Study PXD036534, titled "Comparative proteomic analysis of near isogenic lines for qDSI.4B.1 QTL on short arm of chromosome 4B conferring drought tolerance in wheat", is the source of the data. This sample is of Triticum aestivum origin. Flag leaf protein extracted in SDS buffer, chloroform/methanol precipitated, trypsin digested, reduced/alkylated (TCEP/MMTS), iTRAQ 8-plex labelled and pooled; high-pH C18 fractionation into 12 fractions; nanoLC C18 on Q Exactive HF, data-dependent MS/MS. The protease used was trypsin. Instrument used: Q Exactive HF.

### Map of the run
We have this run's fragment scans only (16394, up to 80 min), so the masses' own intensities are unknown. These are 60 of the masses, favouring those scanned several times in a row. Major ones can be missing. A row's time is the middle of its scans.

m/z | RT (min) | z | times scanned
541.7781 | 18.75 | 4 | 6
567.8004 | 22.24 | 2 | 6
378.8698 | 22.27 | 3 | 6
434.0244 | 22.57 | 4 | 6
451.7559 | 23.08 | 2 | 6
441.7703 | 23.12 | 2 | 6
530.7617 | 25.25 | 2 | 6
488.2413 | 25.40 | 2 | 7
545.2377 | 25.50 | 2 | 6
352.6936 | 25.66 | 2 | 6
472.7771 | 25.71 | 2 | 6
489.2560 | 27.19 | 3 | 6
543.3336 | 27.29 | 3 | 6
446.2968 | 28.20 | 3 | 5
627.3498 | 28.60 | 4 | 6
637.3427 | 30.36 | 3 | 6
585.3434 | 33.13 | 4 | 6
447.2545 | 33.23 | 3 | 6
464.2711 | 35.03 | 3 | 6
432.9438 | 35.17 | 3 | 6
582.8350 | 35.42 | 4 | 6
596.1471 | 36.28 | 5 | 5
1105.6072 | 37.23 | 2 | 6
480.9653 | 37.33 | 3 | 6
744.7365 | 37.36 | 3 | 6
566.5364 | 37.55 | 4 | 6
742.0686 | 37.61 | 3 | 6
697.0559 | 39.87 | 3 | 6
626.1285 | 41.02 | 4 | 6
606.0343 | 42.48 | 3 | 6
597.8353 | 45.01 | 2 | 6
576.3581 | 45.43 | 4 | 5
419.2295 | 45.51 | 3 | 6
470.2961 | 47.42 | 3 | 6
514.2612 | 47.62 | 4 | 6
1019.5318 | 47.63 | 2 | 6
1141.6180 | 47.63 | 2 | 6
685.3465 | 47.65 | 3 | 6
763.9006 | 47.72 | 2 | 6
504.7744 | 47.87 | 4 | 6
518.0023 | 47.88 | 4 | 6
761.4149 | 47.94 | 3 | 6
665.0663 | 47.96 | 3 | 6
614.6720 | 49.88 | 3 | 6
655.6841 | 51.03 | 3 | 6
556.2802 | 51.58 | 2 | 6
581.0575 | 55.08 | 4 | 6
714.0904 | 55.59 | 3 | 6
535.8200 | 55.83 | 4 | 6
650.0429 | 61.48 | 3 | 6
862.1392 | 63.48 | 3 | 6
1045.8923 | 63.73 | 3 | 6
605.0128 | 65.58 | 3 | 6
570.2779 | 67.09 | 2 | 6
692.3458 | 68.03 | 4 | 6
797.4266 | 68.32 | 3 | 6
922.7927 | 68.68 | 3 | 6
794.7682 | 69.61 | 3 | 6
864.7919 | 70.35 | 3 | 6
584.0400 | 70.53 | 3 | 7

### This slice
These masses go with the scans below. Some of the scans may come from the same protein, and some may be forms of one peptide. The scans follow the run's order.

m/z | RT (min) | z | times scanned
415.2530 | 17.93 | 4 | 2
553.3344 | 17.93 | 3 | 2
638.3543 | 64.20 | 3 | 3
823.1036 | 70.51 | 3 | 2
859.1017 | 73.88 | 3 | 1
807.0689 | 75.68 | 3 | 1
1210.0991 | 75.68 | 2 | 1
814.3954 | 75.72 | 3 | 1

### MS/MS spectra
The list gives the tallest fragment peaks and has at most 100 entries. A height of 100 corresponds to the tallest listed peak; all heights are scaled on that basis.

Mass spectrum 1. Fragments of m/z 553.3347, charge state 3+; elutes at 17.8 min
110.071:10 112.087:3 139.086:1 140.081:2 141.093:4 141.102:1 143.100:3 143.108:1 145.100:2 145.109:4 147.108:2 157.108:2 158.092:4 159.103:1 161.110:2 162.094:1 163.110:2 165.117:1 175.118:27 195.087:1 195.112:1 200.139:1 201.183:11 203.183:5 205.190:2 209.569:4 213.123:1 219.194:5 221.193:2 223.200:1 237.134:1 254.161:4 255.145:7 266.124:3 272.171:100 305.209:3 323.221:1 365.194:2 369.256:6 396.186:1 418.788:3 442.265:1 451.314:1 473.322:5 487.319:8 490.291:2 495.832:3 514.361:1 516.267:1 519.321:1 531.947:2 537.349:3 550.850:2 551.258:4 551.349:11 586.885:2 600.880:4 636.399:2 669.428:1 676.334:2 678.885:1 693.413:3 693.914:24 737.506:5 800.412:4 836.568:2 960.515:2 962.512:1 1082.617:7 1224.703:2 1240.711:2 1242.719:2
Labelled peaks:
y1 175.118
y2 272.171
b1 737.506
b1²⁺ 369.256
b2 836.568
b2²⁺ 418.788
b3²⁺ 487.319
b4²⁺ 551.349
b5²⁺ 600.880
b6²⁺ 636.399
b7²⁺ 693.914
y1-H2O 157.108
y1-NH3 158.092
y2-H2O 254.161
y2-NH3 255.145
internal VH 237.134
internal HQ 266.124
imm H 110.071
imm R-NH3 112.087
whole tag 305.209
Candidate peptides:
  (itraq8)-K(itraq8)VHQVADPR - 99%
Source protein: Thioredoxin-like protein HCF164, chloroplastic (CFC21_067824, A0A9R1H973)

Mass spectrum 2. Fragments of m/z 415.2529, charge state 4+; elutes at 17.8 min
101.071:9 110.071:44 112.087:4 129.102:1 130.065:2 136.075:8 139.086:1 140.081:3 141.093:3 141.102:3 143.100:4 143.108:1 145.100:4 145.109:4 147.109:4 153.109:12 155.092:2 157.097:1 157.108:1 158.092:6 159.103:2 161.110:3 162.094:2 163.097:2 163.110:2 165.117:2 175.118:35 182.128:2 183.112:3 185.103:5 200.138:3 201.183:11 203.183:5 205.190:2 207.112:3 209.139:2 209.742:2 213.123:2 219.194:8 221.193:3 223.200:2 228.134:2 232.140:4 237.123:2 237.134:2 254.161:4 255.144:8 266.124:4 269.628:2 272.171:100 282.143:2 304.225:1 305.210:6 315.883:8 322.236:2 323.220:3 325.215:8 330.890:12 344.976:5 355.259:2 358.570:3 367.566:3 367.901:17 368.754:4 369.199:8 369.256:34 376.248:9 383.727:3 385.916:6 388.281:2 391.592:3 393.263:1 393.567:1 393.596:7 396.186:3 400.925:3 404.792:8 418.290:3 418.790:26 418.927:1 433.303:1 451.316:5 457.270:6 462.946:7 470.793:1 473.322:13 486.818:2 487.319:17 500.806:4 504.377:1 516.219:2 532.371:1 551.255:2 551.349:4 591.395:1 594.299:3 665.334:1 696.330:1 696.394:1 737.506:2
Same neutral mass as scan 1, at another charge and at about the same time. Recurring here: that scan's b1, b1²⁺, b2²⁺, b3²⁺, b4²⁺, y1 and y2.
Labelled peaks:
y1 175.118
y2 272.171
b1 737.506
b1²⁺ 369.256
b2²⁺ 418.790
b3²⁺ 487.319
b3³⁺ 325.215
b4²⁺ 551.349
b4³⁺ 367.901
b5³⁺ 400.925
b7³⁺ 462.946
y1-H2O 157.108
y1-NH3 158.092
y2-H2O 254.161
y2-NH3 255.144
internal QV-CO 200.138
internal VH-CO 209.139
internal QV 228.134
internal VH 237.134
internal HQ 266.124
imm Q 101.071
imm H 110.071
imm R-NH3 112.087
whole tag 305.210
Candidate peptides:
  (itraq8)-K(itraq8)VHQVADPR - 95%
Source protein: Thioredoxin-like protein HCF164, chloroplastic (CFC21_067824, A0A9R1H973)

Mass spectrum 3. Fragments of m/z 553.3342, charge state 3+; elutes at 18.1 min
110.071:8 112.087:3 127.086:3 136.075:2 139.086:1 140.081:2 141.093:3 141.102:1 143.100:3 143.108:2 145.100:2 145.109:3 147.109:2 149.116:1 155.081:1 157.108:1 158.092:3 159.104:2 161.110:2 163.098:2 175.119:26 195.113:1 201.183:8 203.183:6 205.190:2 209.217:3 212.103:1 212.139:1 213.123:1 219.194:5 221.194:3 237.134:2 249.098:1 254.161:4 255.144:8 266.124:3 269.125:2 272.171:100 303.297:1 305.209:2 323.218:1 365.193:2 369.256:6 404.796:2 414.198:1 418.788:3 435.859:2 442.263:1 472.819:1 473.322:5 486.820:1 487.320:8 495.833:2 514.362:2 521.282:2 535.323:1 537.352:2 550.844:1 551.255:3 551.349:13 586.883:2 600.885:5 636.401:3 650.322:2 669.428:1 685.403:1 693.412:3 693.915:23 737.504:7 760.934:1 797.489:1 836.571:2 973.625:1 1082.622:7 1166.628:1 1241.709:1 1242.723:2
Same precursor as scan 1 and at about the same time. The peaks in common include scan 1's b2²⁺, b3²⁺, b4²⁺, b5²⁺, b6²⁺, b7²⁺, y1 and y2.
Labelled peaks:
y1 175.119
y2 272.171
b1 737.504
b1²⁺ 369.256
b2 836.571
b2²⁺ 418.788
b3 973.625
b3²⁺ 487.320
b4²⁺ 551.349
b5²⁺ 600.885
b6²⁺ 636.401
b7²⁺ 693.915
y1-H2O 157.108
y1-NH3 158.092
y2-H2O 254.161
y2-NH3 255.144
b7-NH3²⁺ 685.403
internal VH 237.134
internal HQ 266.124
internal VHQ 365.193
internal QVAD 414.198
imm H 110.071
imm R-NH3 112.087
whole tag 305.209
Candidate peptides:
  (itraq8)-K(itraq8)VHQVADPR - 99%
Source protein: Thioredoxin-like protein HCF164, chloroplastic (CFC21_067824, A0A9R1H973)

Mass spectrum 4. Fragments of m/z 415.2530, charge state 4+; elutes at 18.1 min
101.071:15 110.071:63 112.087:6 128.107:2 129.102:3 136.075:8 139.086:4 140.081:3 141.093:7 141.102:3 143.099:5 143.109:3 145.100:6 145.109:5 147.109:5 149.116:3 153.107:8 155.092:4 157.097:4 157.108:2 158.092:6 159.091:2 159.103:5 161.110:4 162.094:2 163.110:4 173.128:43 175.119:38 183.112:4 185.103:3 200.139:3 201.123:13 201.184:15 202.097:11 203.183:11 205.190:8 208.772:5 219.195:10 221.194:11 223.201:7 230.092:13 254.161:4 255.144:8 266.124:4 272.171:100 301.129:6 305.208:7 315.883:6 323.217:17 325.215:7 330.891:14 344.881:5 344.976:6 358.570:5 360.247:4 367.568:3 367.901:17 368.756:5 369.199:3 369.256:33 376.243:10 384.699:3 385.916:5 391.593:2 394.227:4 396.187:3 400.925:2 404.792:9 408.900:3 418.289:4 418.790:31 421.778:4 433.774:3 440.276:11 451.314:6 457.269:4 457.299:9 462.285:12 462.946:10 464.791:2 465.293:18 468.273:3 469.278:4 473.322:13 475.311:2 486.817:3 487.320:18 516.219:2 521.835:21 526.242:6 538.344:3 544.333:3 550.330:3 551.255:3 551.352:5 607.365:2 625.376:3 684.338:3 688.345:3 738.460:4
The same precursor as scan 2 and at about the same time. Shared peaks include that scan's b3²⁺, b3³⁺, b4²⁺, b4³⁺, b5³⁺, b7³⁺, y1 and y2.
Labelled peaks:
y1 175.119
y2 272.171
b1²⁺ 369.256
b2²⁺ 418.790
b3²⁺ 487.320
b3³⁺ 325.215
b4²⁺ 551.352
b4³⁺ 367.901
b5³⁺ 400.925
b7³⁺ 462.946
y1-H2O 157.108
y1-NH3 158.092
y2-H2O 254.161
y2-NH3 255.144
imm Q 101.071
imm H 110.071
imm R-NH3 112.087
whole tag 305.208
Candidate peptides:
  (itraq8)-K(itraq8)VHQVADPR - 95%
Source protein: Thioredoxin-like protein HCF164, chloroplastic (CFC21_067824, A0A9R1H973)

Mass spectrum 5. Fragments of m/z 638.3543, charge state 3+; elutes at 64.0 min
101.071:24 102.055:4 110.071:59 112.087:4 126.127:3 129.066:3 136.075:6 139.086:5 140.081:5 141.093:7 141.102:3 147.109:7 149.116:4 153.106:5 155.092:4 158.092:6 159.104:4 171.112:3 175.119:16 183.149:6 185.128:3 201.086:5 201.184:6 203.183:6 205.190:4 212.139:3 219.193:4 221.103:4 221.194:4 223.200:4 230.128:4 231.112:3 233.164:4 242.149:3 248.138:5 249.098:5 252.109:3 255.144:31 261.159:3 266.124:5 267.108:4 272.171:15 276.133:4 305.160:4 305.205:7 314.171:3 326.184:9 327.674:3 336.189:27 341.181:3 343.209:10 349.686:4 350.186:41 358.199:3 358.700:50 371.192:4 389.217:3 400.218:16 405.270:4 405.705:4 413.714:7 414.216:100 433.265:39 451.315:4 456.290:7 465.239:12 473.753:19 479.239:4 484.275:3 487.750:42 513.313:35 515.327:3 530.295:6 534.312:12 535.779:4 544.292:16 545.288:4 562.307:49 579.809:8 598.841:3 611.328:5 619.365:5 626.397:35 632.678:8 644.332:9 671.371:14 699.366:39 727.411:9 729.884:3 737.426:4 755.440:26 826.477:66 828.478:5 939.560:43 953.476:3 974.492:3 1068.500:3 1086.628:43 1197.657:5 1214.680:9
Labelled peaks:
y1 175.119
y2 272.171
y3 343.209
y4 456.290
y5 513.313
y6 626.397
y7 755.440
y8 826.477
y9 939.560
y10 1086.628
y11 1214.680
b1 433.265
b2 562.307
b3 699.366
b3²⁺ 350.186
b4²⁺ 414.216
b5 974.492
b5²⁺ 487.750
b6²⁺ 544.292
b7²⁺ 579.809
b8²⁺ 644.332
y1-NH3 158.092
y2-NH3 255.144
y3-NH3 326.184
y7-H2O 737.426
y11-NH3 1197.657
y11-H2O²⁺ 598.841
b2-NH3 545.288
b3-H2O²⁺ 341.181
b4-NH3²⁺ 405.705
b5-NH3²⁺ 479.239
b6-NH3²⁺ 535.779
a1 405.270
a2 534.312
a3 671.371
p-NH3³⁺ 632.678
internal LG 171.112
internal LA 185.128
internal AE 201.086
internal FL-CO 233.164
internal GLA 242.149
internal QF-CO 248.138
internal EH-H2O 249.098
internal FL 261.159
internal HQ 266.124
internal EH 267.108
internal QF 276.133
internal LAE 314.171
internal AELG 371.192
internal QFL 389.217
imm Q 101.071
imm E 102.055
imm H 110.071
imm R-NH3 112.087
Candidate peptides:
  (itraq8)-QEHQFLAELGLAPR - 99%
Source protein: aldehyde dehydrogenase (NAD(+)) (ALDH7B1, A0A9R1HW61)

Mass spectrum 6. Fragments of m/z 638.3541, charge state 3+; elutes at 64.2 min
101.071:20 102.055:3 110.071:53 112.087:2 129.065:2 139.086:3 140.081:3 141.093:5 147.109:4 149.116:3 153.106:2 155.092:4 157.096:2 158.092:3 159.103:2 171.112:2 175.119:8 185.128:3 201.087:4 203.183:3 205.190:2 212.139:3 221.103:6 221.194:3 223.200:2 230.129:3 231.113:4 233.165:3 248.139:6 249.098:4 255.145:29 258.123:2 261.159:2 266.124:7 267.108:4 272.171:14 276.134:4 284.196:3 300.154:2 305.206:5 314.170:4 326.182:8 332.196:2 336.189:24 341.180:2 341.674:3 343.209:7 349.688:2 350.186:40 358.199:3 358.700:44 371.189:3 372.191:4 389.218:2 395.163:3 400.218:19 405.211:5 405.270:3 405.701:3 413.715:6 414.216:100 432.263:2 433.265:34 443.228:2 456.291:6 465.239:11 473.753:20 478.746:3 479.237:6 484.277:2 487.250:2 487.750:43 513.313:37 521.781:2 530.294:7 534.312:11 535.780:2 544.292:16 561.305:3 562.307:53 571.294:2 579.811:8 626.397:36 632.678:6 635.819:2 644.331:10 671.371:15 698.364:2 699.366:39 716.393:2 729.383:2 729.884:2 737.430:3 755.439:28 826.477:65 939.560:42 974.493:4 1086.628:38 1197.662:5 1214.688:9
The same precursor as scan 5 and at about the same time. Recurring here: scan 5's y4, y5, y6, y7, y8, y9, y10 and y11.
Labelled peaks:
y1 175.119
y2 272.171
y3 343.209
y4 456.291
y5 513.313
y6 626.397
y7 755.439
y8 826.477
y9 939.560
y10 1086.628
y11 1214.688
b1 433.265
b2 562.307
b3 699.366
b3²⁺ 350.186
b4²⁺ 414.216
b5 974.493
b5²⁺ 487.750
b6²⁺ 544.292
b7²⁺ 579.811
b8²⁺ 644.331
b10²⁺ 729.383
y1-NH3 158.092
y2-NH3 255.145
y3-NH3 326.182
y7-H2O 737.430
y11-NH3 1197.662
b3-H2O²⁺ 341.180
b3-NH3²⁺ 341.674
b4-H2O²⁺ 405.211
b4-NH3²⁺ 405.701
b5-H2O²⁺ 478.746
b5-NH3²⁺ 479.237
b6-NH3²⁺ 535.780
b7-NH3²⁺ 571.294
b8-NH3²⁺ 635.819
a1 405.270
a2 534.312
a3 671.371
p-NH3³⁺ 632.678
internal LG 171.112
internal LA 185.128
internal AE 201.087
internal FL-CO 233.165
internal QF-CO 248.139
internal EH-H2O 249.098
internal FL 261.159
internal HQ 266.124
internal EH 267.108
internal QF 276.134
internal LGL 284.196
internal ELG 300.154
internal LAE 314.170
internal FLA 332.196
internal AELG 371.189
internal QFL 389.218
internal EHQ 395.163
imm Q 101.071
imm E 102.055
imm H 110.071
imm R-NH3 112.087
b10²⁺ iso1 729.884
Candidate peptides:
  (itraq8)-QEHQFLAELGLAPR - 99%
Source protein: aldehyde dehydrogenase (NAD(+)) (ALDH7B1, A0A9R1HW61)

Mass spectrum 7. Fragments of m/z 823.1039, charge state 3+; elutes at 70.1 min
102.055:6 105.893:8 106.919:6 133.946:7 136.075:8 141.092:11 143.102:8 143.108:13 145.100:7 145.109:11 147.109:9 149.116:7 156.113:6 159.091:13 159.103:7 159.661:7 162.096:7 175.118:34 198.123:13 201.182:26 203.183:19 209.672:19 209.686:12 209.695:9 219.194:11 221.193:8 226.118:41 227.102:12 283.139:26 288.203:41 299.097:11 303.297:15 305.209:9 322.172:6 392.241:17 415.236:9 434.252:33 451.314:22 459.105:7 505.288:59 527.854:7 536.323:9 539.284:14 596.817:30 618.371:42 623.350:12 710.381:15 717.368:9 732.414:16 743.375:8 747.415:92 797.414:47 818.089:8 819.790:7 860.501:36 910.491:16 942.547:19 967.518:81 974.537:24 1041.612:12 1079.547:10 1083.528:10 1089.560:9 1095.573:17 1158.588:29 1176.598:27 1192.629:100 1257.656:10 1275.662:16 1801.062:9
Labelled peaks:
y1 175.118
y4 536.323
y5 623.350
y6 710.381
y7 797.414
y8 910.491
y9 967.518
y10 1095.573
y11 1192.629
y11²⁺ 596.817
b1 434.252
b2 505.288
b3 618.371
b4 747.415
b5 860.501
b6 974.537
b7 1089.560
b8 1176.598
b9 1275.662
y10-H2O²⁺ 539.284
b8-H2O 1158.588
b9-H2O 1257.656
internal PQ-CO 198.123
internal PQ 226.118
internal PQG 283.139
imm E 102.055
whole tag 305.209
Candidate peptides:
  (itraq8)-EAIEINN(deam)SVPQGLSSSIFTR - 98%
Source protein: aldehyde dehydrogenase (NAD(+)) (ALDH7B1, A0A9R1HW61)

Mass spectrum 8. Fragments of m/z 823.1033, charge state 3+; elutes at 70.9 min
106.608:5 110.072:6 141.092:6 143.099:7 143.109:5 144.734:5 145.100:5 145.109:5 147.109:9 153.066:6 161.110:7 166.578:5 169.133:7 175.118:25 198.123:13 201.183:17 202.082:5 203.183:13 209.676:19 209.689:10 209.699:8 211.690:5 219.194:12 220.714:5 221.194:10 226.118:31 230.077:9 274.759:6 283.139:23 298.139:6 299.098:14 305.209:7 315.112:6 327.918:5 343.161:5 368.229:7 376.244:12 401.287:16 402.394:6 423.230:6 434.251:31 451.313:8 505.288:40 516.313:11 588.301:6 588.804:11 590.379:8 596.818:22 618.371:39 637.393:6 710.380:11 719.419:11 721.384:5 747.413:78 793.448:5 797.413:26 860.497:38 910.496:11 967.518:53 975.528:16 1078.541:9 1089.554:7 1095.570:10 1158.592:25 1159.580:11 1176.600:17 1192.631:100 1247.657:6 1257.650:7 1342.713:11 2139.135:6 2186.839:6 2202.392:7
The same precursor as scan 7. A modification may sit on another residue here, which would move the fragments between the two sites. Recurring here: that scan's y1, y6, y7, y8, y9, y10, y11 and y11²⁺.
Labelled peaks:
y1 175.118
y3 423.230
y6 710.380
y7 797.413
y8 910.496
y9 967.518
y10 1095.570
y11 1192.631
y11²⁺ 596.818
b1 434.251
b2 505.288
b3 618.371
b4 747.413
b5 860.497
b6 975.528
b7 1089.554
b8 1176.600
y10-NH3 1078.541
y11-NH3²⁺ 588.301
b8-H2O 1158.592
b8-NH3 1159.580
b9-H2O 1257.650
a3 590.379
a4 719.419
internal PQ-CO 198.123
internal NS 202.082
internal PQ 226.118
internal N(deam)N 230.077
internal PQG 283.139
internal IN(deam)N 343.161
whole tag 305.209
Candidate peptides:
  (itraq8)-EAIEIN(deam)NSVPQGLSSSIFTR - 98%
Source protein: aldehyde dehydrogenase (NAD(+)) (ALDH7B1, A0A9R1HW61)

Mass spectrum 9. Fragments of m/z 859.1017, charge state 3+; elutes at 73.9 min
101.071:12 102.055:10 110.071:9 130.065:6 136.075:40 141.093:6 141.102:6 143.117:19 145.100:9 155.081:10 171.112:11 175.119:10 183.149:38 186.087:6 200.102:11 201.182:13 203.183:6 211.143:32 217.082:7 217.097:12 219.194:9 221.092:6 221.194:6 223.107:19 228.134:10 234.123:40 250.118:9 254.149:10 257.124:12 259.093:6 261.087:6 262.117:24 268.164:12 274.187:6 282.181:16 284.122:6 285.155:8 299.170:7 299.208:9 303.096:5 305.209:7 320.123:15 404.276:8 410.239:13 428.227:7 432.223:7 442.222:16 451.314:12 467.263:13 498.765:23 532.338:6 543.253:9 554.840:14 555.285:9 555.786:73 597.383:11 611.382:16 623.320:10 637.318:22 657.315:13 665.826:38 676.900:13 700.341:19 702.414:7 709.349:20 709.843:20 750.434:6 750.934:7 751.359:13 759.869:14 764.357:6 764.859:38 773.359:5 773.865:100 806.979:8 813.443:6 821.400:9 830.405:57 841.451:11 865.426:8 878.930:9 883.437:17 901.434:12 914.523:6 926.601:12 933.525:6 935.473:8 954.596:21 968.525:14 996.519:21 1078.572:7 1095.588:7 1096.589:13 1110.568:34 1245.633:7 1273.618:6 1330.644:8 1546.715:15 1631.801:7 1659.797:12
Labelled peaks:
y2 223.107
y12 1245.633
b5 883.437
b5²⁺ 442.222
b6 996.519
b6²⁺ 498.765
b7 1110.568
b7²⁺ 555.786
b8 1273.618
b8²⁺ 637.318
b9 1330.644
b9²⁺ 665.826
b10²⁺ 709.349
b11 1546.715
b11²⁺ 773.865
b12 1659.797
b12²⁺ 830.405
b13²⁺ 878.930
b14²⁺ 935.473
y3-NH3 320.123
y4-H2O 432.223
b5-H2O 865.426
b9-NH3²⁺ 657.315
b10-H2O²⁺ 700.341
b11-H2O²⁺ 764.859
b12-H2O²⁺ 821.400
a6 968.525
a12 1631.801
internal GI-CO 143.117
internal GI 171.112
internal LP-CO 183.149
internal QG 186.087
internal AQ 200.102
internal LP 211.143
internal SE 217.082
internal YG 221.092
internal IN 228.134
internal NF-CO 234.123
internal AQG 257.124
internal NF 262.117
internal PLA 282.181
internal GIN 285.155
internal QGI 299.170
internal PLAQ 410.239
imm Q 101.071
imm E 102.055
imm Y 136.075
whole tag 305.209
Candidate peptides:
  (itraq8)-RATC(mmts)TINYGSELPLAQGINFG - 99%
Source protein: aldehyde dehydrogenase (NAD(+)) (ALDH7B1, A0A9R1HW61)

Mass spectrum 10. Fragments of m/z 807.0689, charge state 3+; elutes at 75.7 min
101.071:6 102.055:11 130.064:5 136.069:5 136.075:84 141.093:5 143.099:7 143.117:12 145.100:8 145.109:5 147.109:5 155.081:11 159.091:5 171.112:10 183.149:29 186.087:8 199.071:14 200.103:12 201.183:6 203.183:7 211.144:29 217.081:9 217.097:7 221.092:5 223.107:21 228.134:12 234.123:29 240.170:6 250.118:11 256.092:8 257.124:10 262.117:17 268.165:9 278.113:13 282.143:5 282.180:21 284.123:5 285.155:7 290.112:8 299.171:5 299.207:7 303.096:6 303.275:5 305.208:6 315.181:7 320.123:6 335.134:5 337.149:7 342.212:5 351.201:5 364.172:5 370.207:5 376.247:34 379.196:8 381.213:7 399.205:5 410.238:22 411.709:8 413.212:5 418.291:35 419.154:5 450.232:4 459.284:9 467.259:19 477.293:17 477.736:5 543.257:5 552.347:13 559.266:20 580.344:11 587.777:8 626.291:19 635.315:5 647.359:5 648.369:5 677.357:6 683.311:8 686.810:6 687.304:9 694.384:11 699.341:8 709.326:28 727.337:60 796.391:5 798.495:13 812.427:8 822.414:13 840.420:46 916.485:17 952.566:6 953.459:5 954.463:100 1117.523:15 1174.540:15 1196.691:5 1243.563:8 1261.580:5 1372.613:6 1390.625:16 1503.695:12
Against scan 9, the neutral mass is about 156.10 Da lighter. Shared peaks include scan 9's y2. Moved by the same mass: that scan's b5 to 727.337 (b4 here), b6 to 840.420 (b5 here), b7 to 954.463 (b6 here), b8 to 1117.523 (b7 here), b9 to 1174.540 (b8 here).
Labelled peaks:
y2 223.107
y3 337.149
y4 450.232
y6 635.315
y9 916.485
b1 376.247
b2 477.293
b3 626.291
b4 727.337
b5 840.420
b6 954.463
b7 1117.523
b8 1174.540
b9 1261.580
b10 1390.625
b11 1503.695
y3-NH3 320.123
b2-H2O 459.284
b4-H2O 709.326
b5-H2O 822.414
b9-H2O 1243.563
b10-H2O 1372.613
a4 699.341
a5 812.427
internal GI-CO 143.117
internal GI 171.112
internal LP-CO 183.149
internal QG 186.087
internal SE-H2O 199.071
internal AQ 200.103
internal LP 211.144
internal SE 217.081
internal YG 221.092
internal IN 228.134
internal NF-CO 234.123
internal NY-CO 250.118
internal AQG 257.124
internal NF 262.117
internal NY 278.113
internal PLA 282.180
internal GIN 285.155
internal QGI 299.171
internal NYG 335.134
internal LAQG 370.207
internal PLAQ 410.238
internal QGIN 413.212
internal PLAQG 467.259
internal PLAQGI 580.344
imm Q 101.071
imm E 102.055
imm Y 136.075
whole tag 305.208
Candidate peptides:
  (itraq8)-ATC(mmts)TINYGSELPLAQGINFG - 99%
Source protein: aldehyde dehydrogenase (NAD(+)) (ALDH7B1, A0A9R1HW61)

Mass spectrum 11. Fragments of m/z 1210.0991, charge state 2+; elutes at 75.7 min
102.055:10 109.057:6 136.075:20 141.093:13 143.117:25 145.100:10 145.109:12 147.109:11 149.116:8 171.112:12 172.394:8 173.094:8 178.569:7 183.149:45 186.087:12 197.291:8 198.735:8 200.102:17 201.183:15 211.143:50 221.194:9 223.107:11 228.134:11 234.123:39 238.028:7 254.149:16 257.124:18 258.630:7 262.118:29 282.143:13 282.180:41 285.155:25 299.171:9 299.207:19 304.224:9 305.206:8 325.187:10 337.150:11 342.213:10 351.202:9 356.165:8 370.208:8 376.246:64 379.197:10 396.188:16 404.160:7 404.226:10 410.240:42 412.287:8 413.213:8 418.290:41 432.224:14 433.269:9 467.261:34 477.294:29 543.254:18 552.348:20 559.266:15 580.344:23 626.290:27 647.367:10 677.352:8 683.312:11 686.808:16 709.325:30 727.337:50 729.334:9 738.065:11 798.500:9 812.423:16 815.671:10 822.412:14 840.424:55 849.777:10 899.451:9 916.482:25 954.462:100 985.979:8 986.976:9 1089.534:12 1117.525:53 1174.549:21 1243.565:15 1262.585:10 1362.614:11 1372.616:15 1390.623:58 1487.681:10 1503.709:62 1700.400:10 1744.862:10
Same neutral mass as scan 10, at another charge and at about the same time. Recurring here: that scan's b6, b7, b8, b10, b11, y2, y3 and y9.
Labelled peaks:
y2 223.107
y3 337.150
y9 916.482
b1 376.246
b2 477.294
b3 626.290
b4 727.337
b5 840.424
b6 954.462
b7 1117.525
b8 1174.549
b10 1390.623
b11 1503.709
y4-H2O 432.224
y9-NH3 899.451
b4-H2O 709.325
b5-H2O 822.412
b9-H2O 1243.565
b10-H2O 1372.616
a5 812.423
a7 1089.534
internal AQG 257.124
internal PLA 282.180
internal GIN 285.155
internal QGI 299.171
internal LAQG 370.208
internal PLAQ 410.240
internal QGIN 413.213
internal PLAQG 467.261
internal PLAQGI 580.344
imm E 102.055
imm Y 136.075
Candidate peptides:
  (itraq8)-ATC(mmts)TINYGSELPLAQGINFG - 99%
Source protein: aldehyde dehydrogenase (NAD(+)) (ALDH7B1, A0A9R1HW61)

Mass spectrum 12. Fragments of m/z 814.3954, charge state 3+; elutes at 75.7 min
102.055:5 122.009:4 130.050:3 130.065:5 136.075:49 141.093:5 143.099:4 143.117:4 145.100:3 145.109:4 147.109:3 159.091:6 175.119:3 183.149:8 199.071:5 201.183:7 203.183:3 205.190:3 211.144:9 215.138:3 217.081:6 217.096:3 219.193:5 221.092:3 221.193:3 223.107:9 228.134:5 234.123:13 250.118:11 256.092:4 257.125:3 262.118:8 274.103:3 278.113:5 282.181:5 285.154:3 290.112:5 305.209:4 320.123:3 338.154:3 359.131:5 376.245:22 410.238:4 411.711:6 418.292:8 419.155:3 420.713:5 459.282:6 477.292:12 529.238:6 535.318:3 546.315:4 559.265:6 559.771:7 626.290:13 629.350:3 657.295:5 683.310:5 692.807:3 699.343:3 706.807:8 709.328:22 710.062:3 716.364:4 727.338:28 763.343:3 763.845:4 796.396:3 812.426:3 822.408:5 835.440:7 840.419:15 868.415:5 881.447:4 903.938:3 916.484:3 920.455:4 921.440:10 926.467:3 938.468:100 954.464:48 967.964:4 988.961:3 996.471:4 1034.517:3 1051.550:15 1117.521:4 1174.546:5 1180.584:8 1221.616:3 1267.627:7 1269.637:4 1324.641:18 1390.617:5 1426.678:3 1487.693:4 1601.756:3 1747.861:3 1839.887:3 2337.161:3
Labelled peaks: -
Candidate peptides: no reliable match

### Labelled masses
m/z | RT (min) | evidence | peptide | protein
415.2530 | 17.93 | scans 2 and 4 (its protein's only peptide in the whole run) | (itraq8)-K(itraq8)VHQVADPR | Thioredoxin-like protein HCF164, chloroplastic (A0A9R1H973) (rests on one peptide)
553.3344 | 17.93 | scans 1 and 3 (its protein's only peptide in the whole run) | (itraq8)-K(itraq8)VHQVADPR | Thioredoxin-like protein HCF164, chloroplastic (A0A9R1H973) (rests on one peptide)
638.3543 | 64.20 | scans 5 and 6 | (itraq8)-QEHQFLAELGLAPR | ALDH7B1
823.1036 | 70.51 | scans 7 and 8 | (itraq8)-EAIEIN(deam)NSVPQGLSSSIFTR | ALDH7B1
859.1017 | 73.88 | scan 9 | (itraq8)-RATC(mmts)TINYGSELPLAQGINFG | ALDH7B1
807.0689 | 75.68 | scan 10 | (itraq8)-ATC(mmts)TINYGSELPLAQGINFG | ALDH7B1
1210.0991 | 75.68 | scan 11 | (itraq8)-ATC(mmts)TINYGSELPLAQGINFG | ALDH7B1
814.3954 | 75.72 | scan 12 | unlabelled | -

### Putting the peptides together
- Scans 5, 6, 7, 8, 9, 10 and 11: 4 peptides of aldehyde dehydrogenase (NAD(+)) (ALDH7B1, A0A9R1HW61). These scans cover residues 7-20, 413-432 and 489-509 of its 509 residues.